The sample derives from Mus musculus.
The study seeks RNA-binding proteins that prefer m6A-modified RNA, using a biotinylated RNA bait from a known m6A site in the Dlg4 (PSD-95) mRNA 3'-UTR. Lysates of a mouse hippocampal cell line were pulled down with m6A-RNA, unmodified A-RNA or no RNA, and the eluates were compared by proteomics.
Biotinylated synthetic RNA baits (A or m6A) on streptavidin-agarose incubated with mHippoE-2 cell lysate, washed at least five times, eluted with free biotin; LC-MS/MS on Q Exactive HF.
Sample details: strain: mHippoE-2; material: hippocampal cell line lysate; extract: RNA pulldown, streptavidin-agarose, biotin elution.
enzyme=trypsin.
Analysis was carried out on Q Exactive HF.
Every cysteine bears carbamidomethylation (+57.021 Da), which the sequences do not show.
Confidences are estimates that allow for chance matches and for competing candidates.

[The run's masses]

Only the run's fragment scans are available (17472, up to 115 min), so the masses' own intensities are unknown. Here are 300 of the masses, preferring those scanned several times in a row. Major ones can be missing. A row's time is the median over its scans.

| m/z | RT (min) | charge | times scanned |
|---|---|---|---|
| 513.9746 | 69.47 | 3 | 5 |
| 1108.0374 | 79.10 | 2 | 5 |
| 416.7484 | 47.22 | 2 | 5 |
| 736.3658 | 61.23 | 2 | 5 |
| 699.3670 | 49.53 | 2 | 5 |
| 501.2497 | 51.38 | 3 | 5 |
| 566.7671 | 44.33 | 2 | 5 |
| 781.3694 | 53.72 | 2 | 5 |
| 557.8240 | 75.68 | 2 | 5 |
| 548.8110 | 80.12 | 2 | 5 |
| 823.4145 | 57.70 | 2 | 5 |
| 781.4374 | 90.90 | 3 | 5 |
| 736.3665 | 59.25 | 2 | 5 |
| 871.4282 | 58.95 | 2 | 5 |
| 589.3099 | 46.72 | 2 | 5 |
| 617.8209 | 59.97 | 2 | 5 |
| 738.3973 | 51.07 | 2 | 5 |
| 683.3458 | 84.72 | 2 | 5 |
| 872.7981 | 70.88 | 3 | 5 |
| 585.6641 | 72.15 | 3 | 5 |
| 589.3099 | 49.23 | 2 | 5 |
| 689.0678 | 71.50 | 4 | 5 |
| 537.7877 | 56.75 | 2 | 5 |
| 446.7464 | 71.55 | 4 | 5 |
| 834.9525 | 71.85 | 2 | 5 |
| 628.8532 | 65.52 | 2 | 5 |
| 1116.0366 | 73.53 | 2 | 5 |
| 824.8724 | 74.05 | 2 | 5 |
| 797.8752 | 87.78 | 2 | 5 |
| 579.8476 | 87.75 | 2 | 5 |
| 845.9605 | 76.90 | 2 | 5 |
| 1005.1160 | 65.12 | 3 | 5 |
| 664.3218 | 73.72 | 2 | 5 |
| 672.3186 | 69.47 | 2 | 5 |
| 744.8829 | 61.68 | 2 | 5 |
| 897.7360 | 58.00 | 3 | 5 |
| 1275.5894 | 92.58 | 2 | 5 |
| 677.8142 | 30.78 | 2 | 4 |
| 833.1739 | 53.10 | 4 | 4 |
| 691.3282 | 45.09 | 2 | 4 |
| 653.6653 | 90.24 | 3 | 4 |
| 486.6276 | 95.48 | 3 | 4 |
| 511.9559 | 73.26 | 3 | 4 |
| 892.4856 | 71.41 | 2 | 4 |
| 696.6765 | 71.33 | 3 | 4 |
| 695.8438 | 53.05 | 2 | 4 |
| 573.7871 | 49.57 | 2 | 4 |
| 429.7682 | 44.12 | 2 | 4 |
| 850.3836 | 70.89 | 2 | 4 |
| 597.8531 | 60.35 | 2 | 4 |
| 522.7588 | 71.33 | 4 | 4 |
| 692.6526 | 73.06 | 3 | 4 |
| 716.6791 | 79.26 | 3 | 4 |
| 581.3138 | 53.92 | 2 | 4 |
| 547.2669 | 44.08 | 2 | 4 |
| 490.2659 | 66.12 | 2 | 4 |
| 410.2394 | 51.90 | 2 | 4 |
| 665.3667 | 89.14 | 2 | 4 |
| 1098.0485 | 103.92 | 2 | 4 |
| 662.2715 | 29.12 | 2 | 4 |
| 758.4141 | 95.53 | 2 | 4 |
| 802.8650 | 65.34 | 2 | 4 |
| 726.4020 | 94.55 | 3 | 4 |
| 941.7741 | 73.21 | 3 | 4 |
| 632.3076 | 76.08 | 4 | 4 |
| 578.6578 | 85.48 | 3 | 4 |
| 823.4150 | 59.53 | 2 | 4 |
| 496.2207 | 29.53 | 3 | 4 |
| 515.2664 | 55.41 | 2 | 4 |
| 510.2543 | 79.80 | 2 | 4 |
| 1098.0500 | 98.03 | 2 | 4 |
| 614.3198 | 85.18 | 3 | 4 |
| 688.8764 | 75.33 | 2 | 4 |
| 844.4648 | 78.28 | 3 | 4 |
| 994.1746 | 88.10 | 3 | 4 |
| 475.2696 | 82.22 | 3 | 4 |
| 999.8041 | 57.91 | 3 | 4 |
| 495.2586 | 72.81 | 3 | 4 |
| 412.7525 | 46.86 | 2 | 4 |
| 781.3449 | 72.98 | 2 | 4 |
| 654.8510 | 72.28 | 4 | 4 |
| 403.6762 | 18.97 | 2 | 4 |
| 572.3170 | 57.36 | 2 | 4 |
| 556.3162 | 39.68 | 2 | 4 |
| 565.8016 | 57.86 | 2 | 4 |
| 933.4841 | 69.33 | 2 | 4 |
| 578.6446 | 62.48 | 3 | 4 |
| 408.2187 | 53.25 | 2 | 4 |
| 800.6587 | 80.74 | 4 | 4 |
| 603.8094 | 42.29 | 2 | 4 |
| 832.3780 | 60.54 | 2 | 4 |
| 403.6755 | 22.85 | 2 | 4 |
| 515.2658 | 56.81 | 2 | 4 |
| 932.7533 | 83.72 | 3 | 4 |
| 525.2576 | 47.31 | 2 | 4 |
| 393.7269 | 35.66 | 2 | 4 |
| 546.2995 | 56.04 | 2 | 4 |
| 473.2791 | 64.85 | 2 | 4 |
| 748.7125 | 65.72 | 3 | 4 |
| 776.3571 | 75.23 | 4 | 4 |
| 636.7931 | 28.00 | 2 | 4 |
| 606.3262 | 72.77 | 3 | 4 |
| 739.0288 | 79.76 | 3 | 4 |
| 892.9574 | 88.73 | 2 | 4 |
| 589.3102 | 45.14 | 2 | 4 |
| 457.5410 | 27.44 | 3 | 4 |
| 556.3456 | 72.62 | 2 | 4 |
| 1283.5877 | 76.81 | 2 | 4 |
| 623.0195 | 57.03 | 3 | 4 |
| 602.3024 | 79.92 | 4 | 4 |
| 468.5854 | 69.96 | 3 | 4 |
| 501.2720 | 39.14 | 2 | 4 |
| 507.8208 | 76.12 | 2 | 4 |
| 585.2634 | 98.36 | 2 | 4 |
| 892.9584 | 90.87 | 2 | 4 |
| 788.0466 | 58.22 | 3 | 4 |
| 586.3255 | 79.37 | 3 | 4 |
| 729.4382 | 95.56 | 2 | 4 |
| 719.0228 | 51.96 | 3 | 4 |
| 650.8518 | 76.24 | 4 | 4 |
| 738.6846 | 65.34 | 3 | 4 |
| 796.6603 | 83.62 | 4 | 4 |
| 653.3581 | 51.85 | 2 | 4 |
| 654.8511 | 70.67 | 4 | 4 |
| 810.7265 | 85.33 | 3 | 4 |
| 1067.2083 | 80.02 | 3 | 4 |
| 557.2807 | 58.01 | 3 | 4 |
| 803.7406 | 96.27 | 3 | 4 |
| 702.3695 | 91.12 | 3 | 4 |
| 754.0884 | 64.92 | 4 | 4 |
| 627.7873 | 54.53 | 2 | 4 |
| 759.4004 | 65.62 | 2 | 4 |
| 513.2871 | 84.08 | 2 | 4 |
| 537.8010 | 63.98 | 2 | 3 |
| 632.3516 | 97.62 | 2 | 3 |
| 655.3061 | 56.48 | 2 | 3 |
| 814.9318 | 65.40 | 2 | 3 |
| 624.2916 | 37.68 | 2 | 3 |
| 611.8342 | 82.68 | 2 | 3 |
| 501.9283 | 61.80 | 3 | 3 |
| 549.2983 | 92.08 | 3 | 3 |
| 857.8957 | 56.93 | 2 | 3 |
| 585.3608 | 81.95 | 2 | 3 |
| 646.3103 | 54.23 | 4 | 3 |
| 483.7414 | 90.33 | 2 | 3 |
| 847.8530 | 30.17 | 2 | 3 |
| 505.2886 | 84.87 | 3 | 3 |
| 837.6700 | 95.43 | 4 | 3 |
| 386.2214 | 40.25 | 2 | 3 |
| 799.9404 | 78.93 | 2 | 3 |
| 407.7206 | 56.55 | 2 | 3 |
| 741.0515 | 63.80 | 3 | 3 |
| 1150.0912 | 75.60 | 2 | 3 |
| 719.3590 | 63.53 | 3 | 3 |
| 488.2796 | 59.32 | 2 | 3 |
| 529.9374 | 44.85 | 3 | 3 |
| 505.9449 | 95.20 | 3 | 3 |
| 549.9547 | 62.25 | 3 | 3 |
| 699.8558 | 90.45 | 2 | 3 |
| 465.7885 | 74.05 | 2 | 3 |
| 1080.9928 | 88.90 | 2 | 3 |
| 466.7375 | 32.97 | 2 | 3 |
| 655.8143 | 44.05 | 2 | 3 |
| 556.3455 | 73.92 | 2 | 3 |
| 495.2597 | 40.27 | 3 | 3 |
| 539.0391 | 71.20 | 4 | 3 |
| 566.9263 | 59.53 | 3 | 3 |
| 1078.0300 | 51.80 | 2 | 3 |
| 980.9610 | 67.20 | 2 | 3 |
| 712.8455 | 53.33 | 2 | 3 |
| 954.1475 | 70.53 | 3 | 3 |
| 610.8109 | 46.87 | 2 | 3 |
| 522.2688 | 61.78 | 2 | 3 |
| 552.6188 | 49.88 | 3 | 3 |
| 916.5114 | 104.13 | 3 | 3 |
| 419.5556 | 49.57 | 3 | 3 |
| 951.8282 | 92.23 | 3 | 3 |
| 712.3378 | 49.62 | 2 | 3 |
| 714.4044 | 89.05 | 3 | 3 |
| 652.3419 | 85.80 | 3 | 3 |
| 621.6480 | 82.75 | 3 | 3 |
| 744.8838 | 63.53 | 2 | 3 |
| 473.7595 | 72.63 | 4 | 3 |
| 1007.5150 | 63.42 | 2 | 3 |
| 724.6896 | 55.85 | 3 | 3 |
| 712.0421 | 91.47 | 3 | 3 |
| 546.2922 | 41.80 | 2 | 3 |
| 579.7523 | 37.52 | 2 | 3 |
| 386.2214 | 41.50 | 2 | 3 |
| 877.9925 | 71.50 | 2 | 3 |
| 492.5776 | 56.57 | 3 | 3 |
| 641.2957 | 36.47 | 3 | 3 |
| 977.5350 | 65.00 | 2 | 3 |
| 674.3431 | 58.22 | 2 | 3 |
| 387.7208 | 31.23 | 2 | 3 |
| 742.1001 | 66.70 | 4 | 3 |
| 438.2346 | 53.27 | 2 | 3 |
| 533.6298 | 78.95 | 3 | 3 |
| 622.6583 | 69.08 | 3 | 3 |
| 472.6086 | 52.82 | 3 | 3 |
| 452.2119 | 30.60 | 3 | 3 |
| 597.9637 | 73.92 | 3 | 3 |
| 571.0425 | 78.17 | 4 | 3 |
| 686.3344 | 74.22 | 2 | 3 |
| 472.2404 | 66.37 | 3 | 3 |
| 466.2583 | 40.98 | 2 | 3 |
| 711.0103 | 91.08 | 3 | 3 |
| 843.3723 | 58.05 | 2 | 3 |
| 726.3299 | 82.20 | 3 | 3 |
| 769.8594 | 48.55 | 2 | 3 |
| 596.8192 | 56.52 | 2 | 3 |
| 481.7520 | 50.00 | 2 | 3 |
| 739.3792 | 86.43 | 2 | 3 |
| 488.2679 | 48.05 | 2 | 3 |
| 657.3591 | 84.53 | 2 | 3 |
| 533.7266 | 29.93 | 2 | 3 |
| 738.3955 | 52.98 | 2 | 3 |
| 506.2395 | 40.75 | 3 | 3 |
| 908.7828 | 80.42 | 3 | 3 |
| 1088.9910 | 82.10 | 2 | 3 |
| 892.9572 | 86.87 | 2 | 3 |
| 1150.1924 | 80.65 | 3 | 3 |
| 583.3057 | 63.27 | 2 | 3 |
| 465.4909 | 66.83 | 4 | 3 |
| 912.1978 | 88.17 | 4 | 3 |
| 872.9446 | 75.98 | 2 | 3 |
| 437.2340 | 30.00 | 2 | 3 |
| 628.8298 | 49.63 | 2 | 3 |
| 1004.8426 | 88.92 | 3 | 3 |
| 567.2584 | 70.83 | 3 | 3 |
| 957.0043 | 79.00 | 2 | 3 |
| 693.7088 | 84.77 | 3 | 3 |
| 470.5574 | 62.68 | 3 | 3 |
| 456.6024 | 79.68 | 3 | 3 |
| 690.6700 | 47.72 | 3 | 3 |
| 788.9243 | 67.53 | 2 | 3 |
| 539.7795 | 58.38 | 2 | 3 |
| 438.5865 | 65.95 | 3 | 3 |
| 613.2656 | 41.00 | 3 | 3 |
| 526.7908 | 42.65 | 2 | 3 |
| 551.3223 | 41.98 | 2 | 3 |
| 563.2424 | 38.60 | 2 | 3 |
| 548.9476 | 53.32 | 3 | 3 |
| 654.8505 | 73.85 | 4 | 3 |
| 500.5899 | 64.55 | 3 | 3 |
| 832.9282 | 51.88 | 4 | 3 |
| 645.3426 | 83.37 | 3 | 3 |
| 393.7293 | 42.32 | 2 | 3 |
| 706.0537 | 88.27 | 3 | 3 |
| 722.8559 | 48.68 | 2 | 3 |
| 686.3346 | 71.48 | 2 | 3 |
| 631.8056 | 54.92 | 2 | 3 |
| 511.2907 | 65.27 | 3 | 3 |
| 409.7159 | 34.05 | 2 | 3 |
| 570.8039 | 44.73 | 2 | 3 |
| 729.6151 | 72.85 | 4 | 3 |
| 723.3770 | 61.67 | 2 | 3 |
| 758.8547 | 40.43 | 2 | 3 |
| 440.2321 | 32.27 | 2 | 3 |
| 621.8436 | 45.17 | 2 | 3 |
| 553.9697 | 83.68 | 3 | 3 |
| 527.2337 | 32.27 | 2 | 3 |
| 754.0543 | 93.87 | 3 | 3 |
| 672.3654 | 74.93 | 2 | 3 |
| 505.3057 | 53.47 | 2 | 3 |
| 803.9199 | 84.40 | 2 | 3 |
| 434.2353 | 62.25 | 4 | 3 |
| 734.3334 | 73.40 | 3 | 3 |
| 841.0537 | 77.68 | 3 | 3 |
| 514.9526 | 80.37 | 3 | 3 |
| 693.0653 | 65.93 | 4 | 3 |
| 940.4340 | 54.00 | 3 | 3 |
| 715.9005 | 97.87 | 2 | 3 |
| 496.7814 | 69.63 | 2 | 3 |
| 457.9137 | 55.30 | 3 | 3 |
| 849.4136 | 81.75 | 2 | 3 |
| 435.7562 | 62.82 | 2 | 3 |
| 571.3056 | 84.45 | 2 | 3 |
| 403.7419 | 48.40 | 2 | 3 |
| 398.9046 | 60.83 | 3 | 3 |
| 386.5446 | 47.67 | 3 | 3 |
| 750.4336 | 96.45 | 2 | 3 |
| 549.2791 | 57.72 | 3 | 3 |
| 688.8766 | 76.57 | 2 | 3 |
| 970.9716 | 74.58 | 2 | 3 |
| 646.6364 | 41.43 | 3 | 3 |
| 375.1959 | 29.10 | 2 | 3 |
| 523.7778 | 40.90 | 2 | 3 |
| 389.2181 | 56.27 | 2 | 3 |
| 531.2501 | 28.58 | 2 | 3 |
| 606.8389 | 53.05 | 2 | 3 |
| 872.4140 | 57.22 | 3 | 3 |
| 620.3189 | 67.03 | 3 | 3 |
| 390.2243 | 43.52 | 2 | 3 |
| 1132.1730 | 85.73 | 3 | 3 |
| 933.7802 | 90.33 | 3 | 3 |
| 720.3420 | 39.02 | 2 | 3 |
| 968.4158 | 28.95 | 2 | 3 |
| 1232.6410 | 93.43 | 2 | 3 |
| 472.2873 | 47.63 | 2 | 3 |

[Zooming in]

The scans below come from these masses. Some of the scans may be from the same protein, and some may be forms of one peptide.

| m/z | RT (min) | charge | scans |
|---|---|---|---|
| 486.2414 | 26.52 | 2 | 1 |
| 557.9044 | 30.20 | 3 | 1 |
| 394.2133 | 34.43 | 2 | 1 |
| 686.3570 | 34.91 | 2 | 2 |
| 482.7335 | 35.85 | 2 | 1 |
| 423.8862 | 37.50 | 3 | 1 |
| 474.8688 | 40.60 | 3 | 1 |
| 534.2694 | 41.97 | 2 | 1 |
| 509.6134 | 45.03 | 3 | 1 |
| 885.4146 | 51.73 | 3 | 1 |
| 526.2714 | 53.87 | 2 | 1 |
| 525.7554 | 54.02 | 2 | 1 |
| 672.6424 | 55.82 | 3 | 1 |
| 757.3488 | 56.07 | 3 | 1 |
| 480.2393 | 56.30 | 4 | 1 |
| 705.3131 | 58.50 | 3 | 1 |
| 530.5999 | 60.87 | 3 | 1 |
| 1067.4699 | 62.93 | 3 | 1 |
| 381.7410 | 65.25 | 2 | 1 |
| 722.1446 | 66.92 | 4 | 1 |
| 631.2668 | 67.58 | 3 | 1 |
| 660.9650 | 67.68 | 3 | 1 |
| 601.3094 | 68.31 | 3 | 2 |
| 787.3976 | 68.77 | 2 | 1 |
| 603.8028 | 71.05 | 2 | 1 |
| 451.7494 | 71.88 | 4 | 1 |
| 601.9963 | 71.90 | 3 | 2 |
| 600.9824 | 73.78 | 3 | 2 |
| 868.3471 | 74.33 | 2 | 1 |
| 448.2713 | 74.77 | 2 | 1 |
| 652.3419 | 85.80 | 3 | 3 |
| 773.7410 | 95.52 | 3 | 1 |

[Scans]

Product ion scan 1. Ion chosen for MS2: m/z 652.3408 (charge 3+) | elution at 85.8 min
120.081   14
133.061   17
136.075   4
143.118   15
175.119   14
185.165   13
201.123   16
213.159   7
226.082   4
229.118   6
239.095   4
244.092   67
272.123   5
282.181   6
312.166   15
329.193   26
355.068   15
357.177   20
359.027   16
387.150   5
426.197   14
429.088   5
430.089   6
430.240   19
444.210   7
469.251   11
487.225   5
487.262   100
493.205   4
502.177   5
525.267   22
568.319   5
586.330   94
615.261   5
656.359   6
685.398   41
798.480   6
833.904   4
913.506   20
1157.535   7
Peptide candidates: no confident match

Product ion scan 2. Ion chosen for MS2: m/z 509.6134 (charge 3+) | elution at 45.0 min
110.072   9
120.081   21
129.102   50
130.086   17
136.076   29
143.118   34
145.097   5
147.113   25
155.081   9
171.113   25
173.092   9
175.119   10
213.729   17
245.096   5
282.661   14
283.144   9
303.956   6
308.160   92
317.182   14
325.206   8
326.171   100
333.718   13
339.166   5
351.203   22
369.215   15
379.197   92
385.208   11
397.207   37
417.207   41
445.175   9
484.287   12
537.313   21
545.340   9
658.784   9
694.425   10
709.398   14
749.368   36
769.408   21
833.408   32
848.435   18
Peptide candidates:
1. LKGQGPLPM(+15.99)EAIEK | weak
Protein: Coiled-coil and C2 domain-containing protein 1A (Cc2d1a, Q8K1A6), if the peptide is right
Peak identities:
m/z 129.102: y1-H2O
m/z 130.086: y1-NH3
m/z 147.113: y1
m/z 282.661: b6-NH3++
m/z 385.208: y7-CH4SO++
m/z 417.207: y7++
m/z 484.287: b5
m/z 694.425: b7
m/z 769.408: y7-CH4SO
m/z 833.408: y7

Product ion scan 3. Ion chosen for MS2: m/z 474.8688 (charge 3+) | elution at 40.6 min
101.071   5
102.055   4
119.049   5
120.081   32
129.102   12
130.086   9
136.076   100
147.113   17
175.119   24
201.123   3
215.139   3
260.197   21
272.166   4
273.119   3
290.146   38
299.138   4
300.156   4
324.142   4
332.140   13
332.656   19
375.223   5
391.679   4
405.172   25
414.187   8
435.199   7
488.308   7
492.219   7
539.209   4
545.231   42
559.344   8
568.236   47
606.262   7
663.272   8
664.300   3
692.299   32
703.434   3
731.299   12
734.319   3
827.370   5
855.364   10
Peptide candidates:
1. GSREDFYYDDR | very strong
Protein: RNA-binding protein 7 (Rbm7, Q9CQT2)
Peak identities:
m/z 102.055: immonium E
m/z 120.081: immonium F
m/z 136.076: immonium Y
m/z 175.119: y1
m/z 273.119: b5++
m/z 290.146: y2
m/z 405.172: y3
m/z 545.231: b5
m/z 568.236: y4
m/z 664.300: a6
m/z 692.299: b6
m/z 731.299: y5
m/z 827.370: a7
m/z 855.364: b7
Probable second peptide in the scan: RYDGNQQALDLK, charge 3, m/z 474.24; its peaks: y1 147.113, y2 260.197, y3 375.223, b3 435.199, y4 488.308, b4 492.219, y5 559.344, b5 606.262, b6 734.319

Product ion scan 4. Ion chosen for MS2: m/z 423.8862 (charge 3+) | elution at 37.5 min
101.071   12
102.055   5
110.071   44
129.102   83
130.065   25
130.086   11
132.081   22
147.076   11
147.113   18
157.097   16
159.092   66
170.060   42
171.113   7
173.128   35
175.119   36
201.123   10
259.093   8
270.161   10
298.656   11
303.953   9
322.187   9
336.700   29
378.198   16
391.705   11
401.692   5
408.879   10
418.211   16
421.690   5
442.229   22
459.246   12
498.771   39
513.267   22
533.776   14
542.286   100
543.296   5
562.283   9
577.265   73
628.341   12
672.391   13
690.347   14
Peptide candidates:
1. WSLQSEAHRR | very strong
Protein: Fascin (Fscn1, Q61553)
Peak identities:
m/z 101.071: immonium Q
m/z 102.055: immonium E
m/z 110.071: immonium H
m/z 159.092: immonium W
m/z 175.119: y1
m/z 270.161: y4++
m/z 378.198: y6++
m/z 418.211: precursor-NH3+++
m/z 442.229: y7++
m/z 498.771: y8++
m/z 533.776: y9-NH3++
m/z 542.286: y9++

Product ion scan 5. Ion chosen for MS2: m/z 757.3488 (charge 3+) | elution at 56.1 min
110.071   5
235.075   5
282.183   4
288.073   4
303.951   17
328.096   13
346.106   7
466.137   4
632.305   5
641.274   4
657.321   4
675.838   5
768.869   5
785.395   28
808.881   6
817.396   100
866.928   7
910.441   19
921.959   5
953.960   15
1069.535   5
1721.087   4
Peptide candidates:
1. ESM(+15.99)SSVPADVETDESVLM(+15.99)RR | strong
Protein: Histone RNA hairpin-binding protein (Slbp, P97440)
Peak identities:
m/z 235.075: int(SM(+15.99))
m/z 346.106: b3-H2O
m/z 675.838: y11++
m/z 768.869: y13++
m/z 785.395: y14-CH4SO++
m/z 808.881: y14-NH3++
m/z 817.396: y14++
m/z 866.928: y15++
m/z 910.441: y16++
m/z 921.959: y17-CH4SO++
m/z 953.960: y17++

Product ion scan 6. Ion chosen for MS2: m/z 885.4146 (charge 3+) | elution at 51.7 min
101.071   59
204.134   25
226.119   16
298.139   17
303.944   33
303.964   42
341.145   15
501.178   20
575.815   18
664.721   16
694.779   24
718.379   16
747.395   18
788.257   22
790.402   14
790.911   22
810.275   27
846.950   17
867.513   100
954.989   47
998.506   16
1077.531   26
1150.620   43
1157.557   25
Peptide candidates:
1. DPQCSASSELSGPSTPLHTSSPVQGK | strong
Protein: Tensin-2 (Tns2, Q8CGB6)
Peak identities:
m/z 101.071: immonium Q
m/z 204.134: y2
m/z 226.119: int(PQ)
m/z 341.145: b3
m/z 501.178: b4
m/z 575.815: y11++
m/z 718.379: y14++
m/z 790.402: y16++
m/z 790.911: y16++ isotope
m/z 846.950: y17++
m/z 954.989: y19++
m/z 998.506: y20++
m/z 1077.531: y22++
m/z 1150.620: y11
m/z 1157.557: y23++

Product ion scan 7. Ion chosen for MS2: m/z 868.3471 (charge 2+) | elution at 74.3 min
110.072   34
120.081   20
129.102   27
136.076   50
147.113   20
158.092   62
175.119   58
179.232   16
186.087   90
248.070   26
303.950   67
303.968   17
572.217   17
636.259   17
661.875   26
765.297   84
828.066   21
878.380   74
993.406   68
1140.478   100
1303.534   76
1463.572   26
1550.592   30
Peptide candidates:
1. NASCYFDIEWCDR | very strong
Protein: Fascin (Fscn1, Q61553)
Peak identities:
m/z 120.081: immonium F
m/z 136.076: immonium Y
m/z 158.092: a2
m/z 175.119: y1
m/z 186.087: b2
m/z 248.070: int(SC)
m/z 636.259: y4
m/z 765.297: y5
m/z 878.380: y6
m/z 993.406: y7
m/z 1140.478: y8
m/z 1303.534: y9
m/z 1463.572: y10
m/z 1550.592: y11

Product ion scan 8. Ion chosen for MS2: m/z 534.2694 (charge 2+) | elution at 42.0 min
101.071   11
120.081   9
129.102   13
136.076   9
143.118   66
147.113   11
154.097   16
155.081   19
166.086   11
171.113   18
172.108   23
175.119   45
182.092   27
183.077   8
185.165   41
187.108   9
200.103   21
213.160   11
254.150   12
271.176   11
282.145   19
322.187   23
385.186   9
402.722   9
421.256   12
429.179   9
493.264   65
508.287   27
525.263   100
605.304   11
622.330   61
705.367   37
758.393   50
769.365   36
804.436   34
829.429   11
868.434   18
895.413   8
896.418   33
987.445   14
Peptide candidates:
1. QAVM(+15.99)NSVFR | very strong
Protein: RNA-binding protein 7 (Rbm7, Q9CQT2)
Peak identities:
m/z 101.071: a1
m/z 120.081: immonium F
m/z 143.118: int(AV-CO)
m/z 171.113: int(AV)
m/z 172.108: a2
m/z 175.119: y1
m/z 182.092: b2-H2O
m/z 183.077: b2-NH3
m/z 187.108: int(SV)
m/z 200.103: b2
m/z 271.176: a3
m/z 282.145: b3-NH3
m/z 322.187: y2
m/z 385.186: y6++
m/z 421.256: y3
m/z 429.179: b4-NH3
m/z 508.287: y4
m/z 525.263: precursor-H2O++
m/z 605.304: y5-NH3
m/z 622.330: y5
m/z 705.367: y6-CH4SO
m/z 769.365: y6
m/z 804.436: y7-CH4SO
m/z 868.434: y7

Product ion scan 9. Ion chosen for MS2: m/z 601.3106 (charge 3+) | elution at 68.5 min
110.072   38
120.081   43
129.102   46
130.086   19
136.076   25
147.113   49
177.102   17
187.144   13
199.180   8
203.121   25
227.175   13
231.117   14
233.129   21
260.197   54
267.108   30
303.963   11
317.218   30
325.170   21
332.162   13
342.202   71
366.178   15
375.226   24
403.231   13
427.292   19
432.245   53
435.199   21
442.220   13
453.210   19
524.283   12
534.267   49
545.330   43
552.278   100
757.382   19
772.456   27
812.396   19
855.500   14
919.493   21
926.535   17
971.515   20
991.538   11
Peptide candidates:
1. HEVSVPYAM(+15.99)NLLN(+0.98)GIK | very strong
Protein: RNA-binding protein 7 (Rbm7, Q9CQT2)
Peak identities:
m/z 110.072: immonium H
m/z 129.102: y1-H2O
m/z 130.086: y1-NH3
m/z 136.076: immonium Y
m/z 147.113: y1
m/z 199.180: int(LL-CO)
m/z 227.175: int(LL)
m/z 260.197: y2
m/z 267.108: b2
m/z 317.218: y3
m/z 325.170: b6++
m/z 332.162: int(PYA)
m/z 342.202: int(LLN(+0.98))
m/z 366.178: b3
m/z 432.245: y4
m/z 435.199: b4-H2O
m/z 442.220: b8++
m/z 453.210: b4
m/z 524.283: a5
m/z 534.267: b5-H2O
m/z 545.330: y5
m/z 552.278: b5
m/z 772.456: y7
m/z 812.396: b7
m/z 919.493: y8
m/z 926.535: y9-CH4SO

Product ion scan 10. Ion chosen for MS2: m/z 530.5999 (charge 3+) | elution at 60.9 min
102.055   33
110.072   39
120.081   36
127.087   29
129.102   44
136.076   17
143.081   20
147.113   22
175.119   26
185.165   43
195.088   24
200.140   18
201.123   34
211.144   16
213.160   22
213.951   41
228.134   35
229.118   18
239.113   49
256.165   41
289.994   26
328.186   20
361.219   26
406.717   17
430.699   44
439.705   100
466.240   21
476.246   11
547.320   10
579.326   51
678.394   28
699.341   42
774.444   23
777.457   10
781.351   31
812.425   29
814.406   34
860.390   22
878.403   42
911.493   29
Peptide candidates:
1. AALVDLEPGTM(+15.99)DSVR | very strong
Protein: Tubulin beta-6 chain (Tubb6, Q922F4)
Peak identities:
m/z 102.055: immonium E
m/z 143.081: b2
m/z 175.119: y1
m/z 256.165: b3
m/z 328.186: int(LVD)
m/z 361.219: y3
m/z 430.699: y8-H2O++
m/z 439.705: y8++
m/z 476.246: y4
m/z 781.351: y7
m/z 814.406: y8-CH4SO
m/z 860.390: y8-H2O
m/z 878.403: y8

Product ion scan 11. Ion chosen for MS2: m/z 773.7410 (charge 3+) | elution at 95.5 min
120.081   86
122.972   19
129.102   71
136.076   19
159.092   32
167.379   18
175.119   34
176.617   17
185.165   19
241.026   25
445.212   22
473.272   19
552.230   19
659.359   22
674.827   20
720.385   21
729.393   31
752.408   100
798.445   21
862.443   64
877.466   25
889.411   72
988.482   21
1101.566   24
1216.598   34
Peptide candidates:
1. RNLDFQDVLDKLADM(+15.99)GIAIR | strong
Protein: RNA-splicing ligase RtcB homolog (Rtcb, Q99LF4)
Peak identities:
m/z 120.081: immonium F
m/z 175.119: y1
m/z 445.212: b7++
m/z 659.359: y6-NH3
m/z 720.385: b12-H2O++
m/z 729.393: b12++
m/z 752.408: precursor-CH4SO+++
m/z 798.445: y8-CH4SO
m/z 862.443: y8
m/z 889.411: b7
m/z 988.482: b8
m/z 1101.566: b9
m/z 1216.598: b10

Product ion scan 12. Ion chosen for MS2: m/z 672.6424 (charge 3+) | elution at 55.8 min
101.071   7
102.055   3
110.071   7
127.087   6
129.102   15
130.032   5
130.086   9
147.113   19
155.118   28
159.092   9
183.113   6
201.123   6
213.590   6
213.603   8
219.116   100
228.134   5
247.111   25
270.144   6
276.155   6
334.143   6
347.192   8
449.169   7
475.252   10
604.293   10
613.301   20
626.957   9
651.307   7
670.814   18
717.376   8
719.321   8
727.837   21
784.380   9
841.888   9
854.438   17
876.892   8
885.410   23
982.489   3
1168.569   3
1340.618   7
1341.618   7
Peptide candidates: no peptide assigned

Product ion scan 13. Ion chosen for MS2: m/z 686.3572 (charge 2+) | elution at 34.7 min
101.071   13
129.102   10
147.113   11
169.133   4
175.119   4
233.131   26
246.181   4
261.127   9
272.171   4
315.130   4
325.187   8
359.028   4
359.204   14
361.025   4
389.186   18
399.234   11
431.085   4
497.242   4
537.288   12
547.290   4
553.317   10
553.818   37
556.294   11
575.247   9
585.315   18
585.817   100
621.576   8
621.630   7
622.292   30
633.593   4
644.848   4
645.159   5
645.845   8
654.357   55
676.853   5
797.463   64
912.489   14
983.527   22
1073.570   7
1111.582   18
Peptide candidates:
1. M(+15.99)LQADPNKVSPR | very strong
Protein: RNA-splicing ligase RtcB homolog (Rtcb, Q99LF4)
Peak identities:
m/z 101.071: immonium Q
m/z 175.119: y1
m/z 233.131: a2
m/z 261.127: b2
m/z 272.171: y2
m/z 315.130: int(QAD)
m/z 325.187: b3-CH4SO
m/z 359.204: y3
m/z 389.186: b3
m/z 399.234: y7++
m/z 547.290: y10-H2O++
m/z 556.294: y10++
m/z 575.247: b5
m/z 654.357: precursor-CH4SO++
m/z 797.463: y7
m/z 912.489: y8
m/z 983.527: y9
m/z 1111.582: y10

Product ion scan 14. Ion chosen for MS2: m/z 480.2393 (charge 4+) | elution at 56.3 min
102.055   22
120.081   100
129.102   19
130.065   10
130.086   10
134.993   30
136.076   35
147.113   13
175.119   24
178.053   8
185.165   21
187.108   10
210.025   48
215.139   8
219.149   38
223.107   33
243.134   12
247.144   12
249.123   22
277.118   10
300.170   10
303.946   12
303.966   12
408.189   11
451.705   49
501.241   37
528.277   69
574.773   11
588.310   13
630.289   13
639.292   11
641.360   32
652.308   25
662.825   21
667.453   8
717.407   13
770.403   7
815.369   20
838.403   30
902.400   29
Peptide candidates:
1. KNEGVIEFVSYSDM(+15.99)KR | very strong
Protein: Serine/arginine-rich splicing factor 4 (Srsf4, Q8VE97)
Peak identities:
m/z 102.055: immonium E
m/z 120.081: immonium F
m/z 136.076: immonium Y
m/z 175.119: y1
m/z 187.108: int(VS)
m/z 215.139: int(IE-CO)
m/z 219.149: int(FV-CO)
m/z 243.134: int(IE)
m/z 247.144: int(FV)
m/z 249.123: int(EF-CO)
m/z 277.118: int(EF)
m/z 408.189: y6++
m/z 451.705: y7++
m/z 501.241: y8++
m/z 528.277: b5
m/z 574.773: y9++
m/z 588.310: y5-CH4SO
m/z 630.289: y10-H2O++
m/z 639.292: y10++
m/z 641.360: b6
m/z 652.308: y5
m/z 770.403: b7
m/z 815.369: y6
m/z 838.403: y14++
m/z 902.400: y7

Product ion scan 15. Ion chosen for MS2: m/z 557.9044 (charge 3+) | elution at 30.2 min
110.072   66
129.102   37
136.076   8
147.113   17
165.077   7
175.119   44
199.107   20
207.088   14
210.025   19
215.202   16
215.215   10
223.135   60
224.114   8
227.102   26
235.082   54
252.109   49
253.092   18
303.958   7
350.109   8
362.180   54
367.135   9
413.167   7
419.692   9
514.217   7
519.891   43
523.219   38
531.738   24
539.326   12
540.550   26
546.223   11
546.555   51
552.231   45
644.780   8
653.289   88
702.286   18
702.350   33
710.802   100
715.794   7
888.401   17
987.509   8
Peptide candidates:
1. NHDGWSHDYDNRR | very strong
Protein: RNA-binding protein 7 (Rbm7, Q9CQT2)
Peak identities:
m/z 110.072: immonium H
m/z 136.076: immonium Y
m/z 175.119: y1
m/z 223.135: y3++
m/z 224.114: a2
m/z 235.082: b2-NH3
m/z 252.109: b2
m/z 253.092: int(HD)
m/z 350.109: b3-NH3
m/z 362.180: y5++
m/z 367.135: b3
m/z 419.692: y6++
m/z 519.891: y12+++
m/z 531.738: y8++
m/z 552.231: precursor-NH3+++
m/z 644.780: y10-NH3++
m/z 653.289: y10++
m/z 702.286: y11-NH3++
m/z 710.802: y11++

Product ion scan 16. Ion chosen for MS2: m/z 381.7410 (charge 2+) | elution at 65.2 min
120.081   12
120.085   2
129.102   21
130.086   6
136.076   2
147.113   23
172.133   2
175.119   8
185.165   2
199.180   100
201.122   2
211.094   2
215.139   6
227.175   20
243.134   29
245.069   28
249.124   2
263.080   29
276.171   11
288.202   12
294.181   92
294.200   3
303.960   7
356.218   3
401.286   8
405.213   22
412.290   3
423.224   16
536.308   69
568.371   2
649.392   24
Peptide candidates:
1. ILSSKSK | very weak
Protein: Serine/threonine-protein kinase Nek8 (Nek8, Q91ZR4), if the peptide is right
Peak identities:
m/z 129.102: y1-H2O
m/z 130.086: y1-NH3
m/z 147.113: y1
m/z 199.180: a2
m/z 201.122: int(LS)
m/z 227.175: b2
m/z 536.308: y5
m/z 649.392: y6

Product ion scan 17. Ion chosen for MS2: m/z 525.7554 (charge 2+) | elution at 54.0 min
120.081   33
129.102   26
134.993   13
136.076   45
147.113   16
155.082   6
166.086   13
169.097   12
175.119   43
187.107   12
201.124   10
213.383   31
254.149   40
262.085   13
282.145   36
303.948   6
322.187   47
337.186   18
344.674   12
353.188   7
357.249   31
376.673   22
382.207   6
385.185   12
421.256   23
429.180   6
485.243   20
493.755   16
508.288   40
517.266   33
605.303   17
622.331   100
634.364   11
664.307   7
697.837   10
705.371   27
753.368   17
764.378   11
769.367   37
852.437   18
Relative to scan 8, this peptide measures about 17.03 Da lighter. Shared peaks include that scan's y1, y2, y3, y4, y5, y6 and y6++.
Peptide candidates:
1. (-17.03)-QAVM(+15.99)NSVFR | very strong
Protein: RNA-binding protein 7 (Rbm7, Q9CQT2)
Peak identities:
m/z 120.081: immonium F
m/z 155.082: a2
m/z 169.097: int(SV-H2O)
m/z 175.119: y1
m/z 187.107: int(SV)
m/z 254.149: a3
m/z 262.085: int(M(+15.99)N)
m/z 282.145: b3
m/z 322.187: y2
m/z 353.188: y6-CH4SO++
m/z 376.673: y6-NH3++
m/z 385.185: y6++
m/z 421.256: y3
m/z 429.180: b4
m/z 493.755: precursor-CH4SO++
m/z 508.288: y4
m/z 605.303: y5-NH3
m/z 622.331: y5
m/z 705.371: y6-CH4SO
m/z 769.367: y6

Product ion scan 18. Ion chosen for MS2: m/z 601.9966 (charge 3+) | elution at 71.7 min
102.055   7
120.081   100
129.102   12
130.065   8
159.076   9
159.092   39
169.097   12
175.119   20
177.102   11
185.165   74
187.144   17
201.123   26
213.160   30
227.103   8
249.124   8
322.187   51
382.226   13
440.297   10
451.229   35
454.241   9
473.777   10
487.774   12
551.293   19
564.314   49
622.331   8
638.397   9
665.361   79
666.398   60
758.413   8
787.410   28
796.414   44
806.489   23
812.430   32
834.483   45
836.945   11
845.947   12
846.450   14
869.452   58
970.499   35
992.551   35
Peptide candidates:
1. LVARPEPATGFTLEFR | very strong
Protein: Fascin (Fscn1, Q61553)
Peak identities:
m/z 102.055: immonium E
m/z 120.081: immonium F
m/z 159.076: int(TG)
m/z 169.097: int(PA)
m/z 175.119: y1
m/z 185.165: a2
m/z 213.160: b2
m/z 227.103: int(PE)
m/z 249.124: int(FT)
m/z 322.187: y2
m/z 382.226: b7++
m/z 440.297: b4
m/z 451.229: y3
m/z 454.241: int(ARPE)
m/z 487.774: b10-H2O++
m/z 564.314: y4
m/z 638.397: a6
m/z 665.361: y5
m/z 666.398: b6
m/z 787.410: y14-H2O++
m/z 796.414: y14++
m/z 806.489: a8
m/z 812.430: y6
m/z 834.483: b8
m/z 836.945: y15-H2O++
m/z 845.947: y15++
m/z 846.450: y15++ isotope
m/z 869.452: y7
m/z 970.499: y8
m/z 992.551: b10

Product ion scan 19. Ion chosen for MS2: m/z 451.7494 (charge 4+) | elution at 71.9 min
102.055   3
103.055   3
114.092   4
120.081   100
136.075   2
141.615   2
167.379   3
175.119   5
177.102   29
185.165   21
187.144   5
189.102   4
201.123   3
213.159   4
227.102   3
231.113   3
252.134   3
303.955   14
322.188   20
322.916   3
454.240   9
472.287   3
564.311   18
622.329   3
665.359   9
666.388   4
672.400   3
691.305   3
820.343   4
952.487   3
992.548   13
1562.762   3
Same neutral mass as scan 18, in a different charge state and at about the same time. Shared peaks include scan 18's b2, b6, b10, y1, y2, y4 and y5.
Peptide candidates:
1. LVARPEPATGFTLEFR | strong
Protein: Fascin (Fscn1, Q61553)
Peak identities:
m/z 102.055: immonium E
m/z 120.081: immonium F
m/z 175.119: y1
m/z 185.165: a2
m/z 213.159: b2
m/z 227.102: int(PE)
m/z 322.188: y2
m/z 454.240: int(ARPE)
m/z 564.311: y4
m/z 665.359: y5
m/z 666.388: b6
m/z 952.487: y8-H2O
m/z 992.548: b10

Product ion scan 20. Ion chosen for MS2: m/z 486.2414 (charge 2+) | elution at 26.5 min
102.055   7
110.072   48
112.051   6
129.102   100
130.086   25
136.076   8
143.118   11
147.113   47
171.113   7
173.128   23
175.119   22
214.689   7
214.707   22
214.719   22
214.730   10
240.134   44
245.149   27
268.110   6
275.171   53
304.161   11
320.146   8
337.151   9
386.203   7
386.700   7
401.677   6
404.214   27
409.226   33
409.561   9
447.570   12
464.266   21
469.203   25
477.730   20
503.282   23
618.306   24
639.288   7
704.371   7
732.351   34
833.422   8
Peptide candidates:
1. (-17.03)-QKNDVEGAK | very strong
Protein: Coiled-coil and C2 domain-containing protein 1A (Cc2d1a, Q8K1A6)
Peak identities:
m/z 102.055: immonium E
m/z 129.102: y1-H2O
m/z 130.086: y1-NH3
m/z 147.113: y1
m/z 240.134: b2
m/z 275.171: y3
m/z 337.151: b3-NH3
m/z 386.203: y4-H2O
m/z 404.214: y4
m/z 469.203: b4
m/z 477.730: precursor-NH3++
m/z 503.282: y5
m/z 618.306: y6
m/z 732.351: y7

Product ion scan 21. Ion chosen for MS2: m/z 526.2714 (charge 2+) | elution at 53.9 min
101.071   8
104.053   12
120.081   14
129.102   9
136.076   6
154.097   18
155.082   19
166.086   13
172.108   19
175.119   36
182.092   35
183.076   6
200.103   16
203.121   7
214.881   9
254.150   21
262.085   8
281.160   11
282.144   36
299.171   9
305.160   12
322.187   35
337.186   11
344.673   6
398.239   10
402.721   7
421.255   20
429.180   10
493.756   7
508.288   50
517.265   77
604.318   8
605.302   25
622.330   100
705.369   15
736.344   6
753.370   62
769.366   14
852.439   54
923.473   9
Relative to scan 8, this peptide measures about 16.00 Da lighter. Shared peaks include that scan's b2, y1, y2, y3, y4 and y5. Moved by the same mass: that scan's y6 to 753.370, y7 to 852.439.
Peptide candidates:
1. QAVMNSVFR | very strong
Protein: RNA-binding protein 7 (Rbm7, Q9CQT2)
Peak identities:
m/z 101.071: a1
m/z 104.053: immonium M
m/z 120.081: immonium F
m/z 172.108: a2
m/z 175.119: y1
m/z 182.092: b2-H2O
m/z 183.076: b2-NH3
m/z 200.103: b2
m/z 281.160: b3-H2O
m/z 282.144: b3-NH3
m/z 299.171: b3
m/z 305.160: y2-NH3
m/z 322.187: y2
m/z 421.255: y3
m/z 508.288: y4
m/z 517.265: precursor-H2O++
m/z 604.318: y5-H2O
m/z 605.302: y5-NH3
m/z 622.330: y5
m/z 736.344: y6-NH3
m/z 753.370: y6
m/z 852.439: y7
m/z 923.473: y8

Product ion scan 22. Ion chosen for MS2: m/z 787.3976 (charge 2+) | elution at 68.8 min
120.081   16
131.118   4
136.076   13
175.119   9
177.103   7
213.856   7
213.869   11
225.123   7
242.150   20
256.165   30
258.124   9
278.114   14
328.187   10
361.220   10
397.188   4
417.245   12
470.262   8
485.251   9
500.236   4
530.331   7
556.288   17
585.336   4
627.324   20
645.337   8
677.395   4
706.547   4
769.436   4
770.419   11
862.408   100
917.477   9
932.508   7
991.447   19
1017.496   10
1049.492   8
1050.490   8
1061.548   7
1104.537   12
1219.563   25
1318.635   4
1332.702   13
Against scan 10, this peptide measures about 16.00 Da lighter. Shared peaks include scan 10's b3, y1 and y3. Shifted by that mass: that scan's y8 to 862.408.
Peptide candidates:
1. AALVDLEPGTMDSVR | very strong
Protein: Tubulin beta-6 chain (Tubb6, Q922F4)
Peak identities:
m/z 175.119: y1
m/z 256.165: b3
m/z 328.187: int(LVD)
m/z 361.220: y3
m/z 470.262: b5
m/z 862.408: y8
m/z 991.447: y9
m/z 1104.537: y10
m/z 1219.563: y11
m/z 1318.635: y12

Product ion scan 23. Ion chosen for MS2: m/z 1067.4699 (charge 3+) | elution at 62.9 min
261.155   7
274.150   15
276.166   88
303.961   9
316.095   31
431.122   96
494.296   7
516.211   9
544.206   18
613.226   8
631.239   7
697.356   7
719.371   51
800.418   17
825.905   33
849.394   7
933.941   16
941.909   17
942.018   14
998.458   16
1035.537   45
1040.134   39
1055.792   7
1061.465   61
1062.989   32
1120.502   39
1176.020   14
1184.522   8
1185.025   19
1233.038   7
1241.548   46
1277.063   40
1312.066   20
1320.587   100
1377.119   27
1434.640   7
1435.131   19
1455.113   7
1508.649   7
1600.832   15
Peptide candidates:
1. QGM(+15.99)DLSANQDEETDQETFQLEIDRDTR | very strong
Protein: Fascin (Fscn1, Q61553)
Peak identities:
m/z 274.150: y4++
m/z 276.166: y2
m/z 316.095: b3-NH3
m/z 431.122: b4-NH3
m/z 544.206: b5-NH3
m/z 631.239: b6-NH3
m/z 697.356: y11++
m/z 825.905: y13++
m/z 933.941: y15++
m/z 998.458: y16++
m/z 1061.465: precursor-H2O+++
m/z 1062.989: y17++
m/z 1120.502: y18++
m/z 1176.020: y19-NH3++
m/z 1184.522: y19++
m/z 1185.025: y19++ isotope
m/z 1233.038: y20-NH3++
m/z 1241.548: y20++
m/z 1277.063: y21++
m/z 1312.066: y22-NH3++
m/z 1320.587: y22++
m/z 1377.119: y23++
m/z 1434.640: y24++
m/z 1435.131: y24++ isotope

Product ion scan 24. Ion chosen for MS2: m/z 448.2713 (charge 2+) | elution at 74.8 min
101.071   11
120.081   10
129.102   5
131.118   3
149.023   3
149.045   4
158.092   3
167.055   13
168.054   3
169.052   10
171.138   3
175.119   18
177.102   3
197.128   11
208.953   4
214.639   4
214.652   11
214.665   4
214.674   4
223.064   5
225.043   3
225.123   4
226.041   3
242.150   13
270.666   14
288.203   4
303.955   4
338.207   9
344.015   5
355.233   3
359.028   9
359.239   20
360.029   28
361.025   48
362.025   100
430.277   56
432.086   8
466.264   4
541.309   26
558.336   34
Peptide candidates:
1. (-17.03)-QLLQAALR | very strong
Protein: Coiled-coil and C2 domain-containing protein 1A (Cc2d1a, Q8K1A6)
Peak identities:
m/z 101.071: immonium Q
m/z 158.092: y1-NH3
m/z 175.119: y1
m/z 197.128: a2
m/z 225.123: b2
m/z 288.203: y2
m/z 338.207: b3
m/z 355.233: int(LLQ)
m/z 359.239: y3
m/z 430.277: y4
m/z 466.264: b4
m/z 541.309: y5-NH3
m/z 558.336: y5

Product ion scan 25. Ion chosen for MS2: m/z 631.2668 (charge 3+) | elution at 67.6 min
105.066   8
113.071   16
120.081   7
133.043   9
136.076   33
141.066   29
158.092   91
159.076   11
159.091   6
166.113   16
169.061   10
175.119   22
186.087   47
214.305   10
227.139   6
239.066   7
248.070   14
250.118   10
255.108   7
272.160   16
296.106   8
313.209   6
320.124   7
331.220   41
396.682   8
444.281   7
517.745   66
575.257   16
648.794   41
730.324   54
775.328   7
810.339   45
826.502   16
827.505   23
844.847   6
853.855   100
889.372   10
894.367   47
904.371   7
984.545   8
Peptide candidates:
1. NASCYFDIEWCDRR | very strong
Protein: Fascin (Fscn1, Q61553)
Peak identities:
m/z 120.081: immonium F
m/z 133.043: immonium C(cam)
m/z 136.076: immonium Y
m/z 141.066: int(AS-H2O)
m/z 158.092: a2
m/z 159.076: int(AS)
m/z 159.091: immonium W
m/z 166.113: y2++
m/z 169.061: b2-NH3
m/z 175.119: y1
m/z 186.087: b2
m/z 248.070: int(SC)
m/z 255.108: b3-H2O
m/z 313.209: y2-H2O
m/z 331.220: y2
m/z 396.682: y5++
m/z 517.745: y7++
m/z 575.257: y8++
m/z 648.794: y9++
m/z 730.324: y10++
m/z 775.328: y5-NH3
m/z 810.339: y11++
m/z 844.847: y12-H2O++
m/z 853.855: y12++
m/z 889.372: y13++
m/z 904.371: y6-NH3

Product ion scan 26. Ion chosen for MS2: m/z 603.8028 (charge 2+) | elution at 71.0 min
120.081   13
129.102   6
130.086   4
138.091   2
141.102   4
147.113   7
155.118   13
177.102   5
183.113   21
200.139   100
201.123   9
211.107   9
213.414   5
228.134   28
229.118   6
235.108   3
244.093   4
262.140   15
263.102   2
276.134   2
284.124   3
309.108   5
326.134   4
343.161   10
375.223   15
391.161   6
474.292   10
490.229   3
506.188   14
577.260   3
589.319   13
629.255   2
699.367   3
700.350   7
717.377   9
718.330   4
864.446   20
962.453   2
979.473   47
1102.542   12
Peptide candidates:
1. NLDFQDVLDK | very strong
Protein: RNA-splicing ligase RtcB homolog (Rtcb, Q99LF4)
Peak identities:
m/z 120.081: immonium F
m/z 129.102: y1-H2O
m/z 130.086: y1-NH3
m/z 147.113: y1
m/z 200.139: a2
m/z 201.123: int(LD-CO)
m/z 211.107: b2-NH3
m/z 228.134: b2
m/z 229.118: int(LD)
m/z 235.108: int(DF-CO)
m/z 244.093: int(QD)
m/z 262.140: y2
m/z 263.102: int(DF)
m/z 276.134: int(FQ)
m/z 326.134: b3-NH3
m/z 343.161: b3
m/z 375.223: y3
m/z 391.161: int(DFQ)
m/z 474.292: y4
m/z 490.229: b4
m/z 506.188: int(DFQD)
m/z 589.319: y5
m/z 699.367: y6-H2O
m/z 700.350: y6-NH3
m/z 717.377: y6
m/z 864.446: y7
m/z 962.453: y8-NH3
m/z 979.473: y8

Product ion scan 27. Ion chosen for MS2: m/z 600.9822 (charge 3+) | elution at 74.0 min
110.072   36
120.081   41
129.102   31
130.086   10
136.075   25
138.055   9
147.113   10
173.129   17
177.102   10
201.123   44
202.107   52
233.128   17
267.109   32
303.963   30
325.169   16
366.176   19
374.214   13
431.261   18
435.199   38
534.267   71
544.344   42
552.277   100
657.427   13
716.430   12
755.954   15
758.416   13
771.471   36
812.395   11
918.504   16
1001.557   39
Compared with scan 9, this peptide measures about 0.99 Da lighter. The peaks in common include scan 9's b2, b3, b5, b6++, b7 and y1. Moved by the same mass: scan 9's y4 to 431.261, y5 to 544.344, y7 to 771.471, y8 to 918.504.
Peptide candidates:
1. HEVSVPYAM(+15.99)NLLNGIK | very strong
Protein: RNA-binding protein 7 (Rbm7, Q9CQT2)
Peak identities:
m/z 110.072: immonium H
m/z 129.102: y1-H2O
m/z 130.086: y1-NH3
m/z 136.075: immonium Y
m/z 147.113: y1
m/z 267.109: b2
m/z 325.169: b6++
m/z 366.176: b3
m/z 431.261: y4
m/z 435.199: b4-H2O
m/z 534.267: b5-H2O
m/z 544.344: y5
m/z 552.277: b5
m/z 657.427: y6
m/z 771.471: y7
m/z 812.395: b7
m/z 918.504: y8

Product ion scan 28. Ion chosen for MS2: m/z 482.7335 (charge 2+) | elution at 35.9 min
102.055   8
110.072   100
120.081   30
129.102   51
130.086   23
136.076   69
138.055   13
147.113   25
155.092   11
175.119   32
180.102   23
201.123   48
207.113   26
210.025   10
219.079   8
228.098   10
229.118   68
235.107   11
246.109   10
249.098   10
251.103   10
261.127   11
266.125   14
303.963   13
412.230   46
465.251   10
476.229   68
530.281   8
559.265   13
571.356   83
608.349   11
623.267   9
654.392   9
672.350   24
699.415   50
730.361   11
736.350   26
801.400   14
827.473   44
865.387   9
Peptide candidates:
1. VELM(+15.99)PGM(+15.99)R | very strong
Protein: Protein flightless-1 homolog (Flii, Q9JJ28)
Peak identities:
m/z 102.055: immonium E
m/z 175.119: y1
m/z 201.123: a2
m/z 229.118: b2
m/z 412.230: y4-CH4SO
m/z 476.229: y4
m/z 559.265: y5-CH4SO
m/z 623.267: y5
m/z 672.350: y6-CH4SO
m/z 736.350: y6
m/z 865.387: y7

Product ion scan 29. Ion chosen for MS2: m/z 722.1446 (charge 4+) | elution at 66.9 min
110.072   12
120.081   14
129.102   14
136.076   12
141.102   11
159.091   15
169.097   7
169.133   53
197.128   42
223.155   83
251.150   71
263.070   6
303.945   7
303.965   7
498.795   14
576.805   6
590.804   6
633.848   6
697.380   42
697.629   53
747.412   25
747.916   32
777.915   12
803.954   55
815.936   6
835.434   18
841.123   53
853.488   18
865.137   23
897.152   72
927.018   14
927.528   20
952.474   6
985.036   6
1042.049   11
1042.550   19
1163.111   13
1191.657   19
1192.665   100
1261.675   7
Peptide candidates:
1. VPPAPVNKDDFVLVQRPGPGLSQEAVR | strong
Protein: Coiled-coil and C2 domain-containing protein 1A (Cc2d1a, Q8K1A6)
Peak identities:
m/z 120.081: immonium F
m/z 141.102: int(PA-CO)
m/z 169.097: int(PA)
m/z 169.133: a2
m/z 197.128: b2
m/z 590.804: b11++
m/z 633.848: y12++
m/z 697.380: y26++++
m/z 697.629: y26++++ isotope
m/z 747.412: y14++
m/z 747.916: y14++ isotope
m/z 803.954: y15++
m/z 841.123: y23+++
m/z 853.488: y16++
m/z 897.152: y25+++
m/z 927.018: y17++
m/z 927.528: y17++ isotope
m/z 1042.049: y19++
m/z 1042.550: y19++ isotope
m/z 1163.111: y21++

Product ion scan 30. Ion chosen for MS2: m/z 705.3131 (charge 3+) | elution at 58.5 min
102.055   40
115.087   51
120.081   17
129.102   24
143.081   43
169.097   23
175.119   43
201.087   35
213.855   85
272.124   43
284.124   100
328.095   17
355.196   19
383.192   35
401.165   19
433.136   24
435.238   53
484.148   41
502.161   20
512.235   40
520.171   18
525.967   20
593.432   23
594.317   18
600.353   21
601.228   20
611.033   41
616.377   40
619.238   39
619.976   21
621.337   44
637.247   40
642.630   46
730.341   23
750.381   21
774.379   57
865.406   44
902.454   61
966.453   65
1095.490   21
Peptide candidates:
1. ESM(+15.99)SSVPADVETDESVLM(+15.99)R | strong
Protein: Histone RNA hairpin-binding protein (Slbp, P97440)
Peak identities:
m/z 102.055: a1
m/z 175.119: y1
m/z 284.124: int(PAD)
m/z 355.196: int(SVPA)
m/z 383.192: int(VPAD)
m/z 433.136: b4-H2O
m/z 435.238: y3
m/z 512.235: int(PADVE)
m/z 520.171: b5-H2O
m/z 619.238: b6-H2O
m/z 621.337: y5
m/z 637.247: b6
m/z 730.341: y13-H2O++
m/z 750.381: y6
m/z 865.406: y7
m/z 902.454: y8-CH4SO
m/z 966.453: y8
m/z 1095.490: y9

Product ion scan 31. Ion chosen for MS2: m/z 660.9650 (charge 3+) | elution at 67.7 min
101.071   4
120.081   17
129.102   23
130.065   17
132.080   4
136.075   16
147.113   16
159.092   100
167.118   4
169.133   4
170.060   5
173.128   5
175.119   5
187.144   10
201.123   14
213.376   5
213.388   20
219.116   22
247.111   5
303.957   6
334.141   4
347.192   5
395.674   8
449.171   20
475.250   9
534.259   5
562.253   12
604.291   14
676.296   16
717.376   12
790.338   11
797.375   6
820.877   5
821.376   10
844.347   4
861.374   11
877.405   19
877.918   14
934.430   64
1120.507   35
Peptide candidates:
1. M(+15.99)VSDINNAWGCLEQAEK | very strong
Protein: Alpha-actinin-1 (Actn1, Q7TPR4)
Peak identities:
m/z 101.071: immonium Q
m/z 129.102: y1-H2O
m/z 147.113: y1
m/z 159.092: immonium W
m/z 219.116: a2
m/z 247.111: b2
m/z 334.141: b3
m/z 347.192: y3
m/z 449.171: b4
m/z 475.250: y4
m/z 534.259: a5
m/z 562.253: b5
m/z 604.291: y5
m/z 676.296: b6
m/z 717.376: y6
m/z 790.338: b7
m/z 797.375: b8-CH4SO
m/z 844.347: b8-NH3
m/z 861.374: b8
m/z 877.405: y7
m/z 934.430: y8
m/z 1120.507: y9

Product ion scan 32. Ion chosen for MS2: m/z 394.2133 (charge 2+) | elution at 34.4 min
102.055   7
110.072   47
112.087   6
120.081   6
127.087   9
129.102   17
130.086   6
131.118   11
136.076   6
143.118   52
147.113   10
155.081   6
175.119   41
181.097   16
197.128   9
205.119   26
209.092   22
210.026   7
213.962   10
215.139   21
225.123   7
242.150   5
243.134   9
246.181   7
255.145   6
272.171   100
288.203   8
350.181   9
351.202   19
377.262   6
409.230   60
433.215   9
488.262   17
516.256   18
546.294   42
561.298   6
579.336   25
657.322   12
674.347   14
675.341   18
Peptide candidates:
1. (-17.03)-QPGIHPR | very strong
Protein: Histone RNA hairpin-binding protein (Slbp, P97440)
Peak identities:
m/z 110.072: immonium H
m/z 112.087: immonium R-NH3
m/z 127.087: int(PG-CO)
m/z 155.081: int(PG)
m/z 175.119: y1
m/z 181.097: a2
m/z 209.092: b2
m/z 255.145: y2-NH3
m/z 272.171: y2
m/z 409.230: y3
m/z 488.262: a5
m/z 516.256: b5
m/z 579.336: y5

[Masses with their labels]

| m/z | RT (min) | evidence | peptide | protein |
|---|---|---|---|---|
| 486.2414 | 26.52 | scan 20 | (-17.03)-QKNDVEGAK | Cc2d1a |
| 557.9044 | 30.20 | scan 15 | NHDGWSHDYDNRR | Rbm7 |
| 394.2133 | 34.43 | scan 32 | (-17.03)-QPGIHPR | Slbp |
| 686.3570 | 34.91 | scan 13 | M(+15.99)LQADPNKVSPR | Rtcb |
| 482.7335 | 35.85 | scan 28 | VELM(+15.99)PGM(+15.99)R | Flii |
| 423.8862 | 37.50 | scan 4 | WSLQSEAHRR | Fscn1 |
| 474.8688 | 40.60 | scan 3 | GSREDFYYDDR | Rbm7 |
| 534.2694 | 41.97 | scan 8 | QAVM(+15.99)NSVFR | Rbm7 |
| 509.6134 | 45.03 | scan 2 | LKGQGPLPM(+15.99)EAIEK (uncertain) | Cc2d1a, if the peptide is right |
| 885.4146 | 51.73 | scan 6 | DPQCSASSELSGPSTPLHTSSPVQGK | Tns2 |
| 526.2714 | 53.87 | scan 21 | QAVMNSVFR | Rbm7 |
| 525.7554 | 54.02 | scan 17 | (-17.03)-QAVM(+15.99)NSVFR | Rbm7 |
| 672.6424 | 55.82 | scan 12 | unassigned | - |
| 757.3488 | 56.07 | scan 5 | ESM(+15.99)SSVPADVETDESVLM(+15.99)RR | Slbp |
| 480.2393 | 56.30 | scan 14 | KNEGVIEFVSYSDM(+15.99)KR | Srsf4 |
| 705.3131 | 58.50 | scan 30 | ESM(+15.99)SSVPADVETDESVLM(+15.99)R | Slbp |
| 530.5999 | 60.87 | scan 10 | AALVDLEPGTM(+15.99)DSVR | Tubb6 |
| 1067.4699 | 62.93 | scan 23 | QGM(+15.99)DLSANQDEETDQETFQLEIDRDTR | Fscn1 |
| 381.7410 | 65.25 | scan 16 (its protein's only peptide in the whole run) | ILSSKSK (only a guess) | Nek8, if the peptide is right (rests on one peptide) |
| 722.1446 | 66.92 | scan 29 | VPPAPVNKDDFVLVQRPGPGLSQEAVR | Cc2d1a |
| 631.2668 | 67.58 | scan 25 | NASCYFDIEWCDRR | Fscn1 |
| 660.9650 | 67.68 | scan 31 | M(+15.99)VSDINNAWGCLEQAEK | Actn1 |
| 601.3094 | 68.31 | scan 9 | HEVSVPYAM(+15.99)NLLN(+0.98)GIK | Rbm7 |
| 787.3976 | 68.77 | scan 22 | AALVDLEPGTMDSVR | Tubb6 |
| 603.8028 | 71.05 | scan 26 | NLDFQDVLDK | Rtcb |
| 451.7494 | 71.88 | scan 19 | LVARPEPATGFTLEFR | Fscn1 |
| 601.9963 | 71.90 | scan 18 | LVARPEPATGFTLEFR | Fscn1 |
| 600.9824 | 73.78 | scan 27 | HEVSVPYAM(+15.99)NLLNGIK | Rbm7 |
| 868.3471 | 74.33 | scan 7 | NASCYFDIEWCDR | Fscn1 |
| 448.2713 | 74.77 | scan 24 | (-17.03)-QLLQAALR | Cc2d1a |
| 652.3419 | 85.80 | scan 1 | unassigned | - |
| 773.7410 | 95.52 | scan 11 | RNLDFQDVLDKLADM(+15.99)GIAIR | Rtcb |

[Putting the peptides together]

- Scans 3, 8, 9, 15, 17, 21 and 27: 4 peptides of RNA-binding protein 7 (Rbm7, Q9CQT2). These scans cover residues 59-74, 144-152 and 229-252 of its 265 residues.
- Scans 4, 7, 18, 19, 23 and 25: 5 peptides of Fascin (Fscn1, Q61553). These scans cover residues 101-110, 202-217, 277-303 and 331-344 of its 493 residues.
- Scans 5, 30 and 32: 3 peptides of Histone RNA hairpin-binding protein (Slbp, P97440). These scans cover residues 119-138 and 164-170 of its 275 residues.
- Scans 11, 13 and 26: 3 peptides of RNA-splicing ligase RtcB homolog (Rtcb, Q99LF4). These scans cover residues 199-210 and 441-460 of its 505 residues.
- Scans 20, 24 and 29: 3 peptides of Coiled-coil and C2 domain-containing protein 1A (Cc2d1a, Q8K1A6). These scans cover residues 496-503, 506-514 and 541-567 of its 943 residues. Scan 2 may belong here too.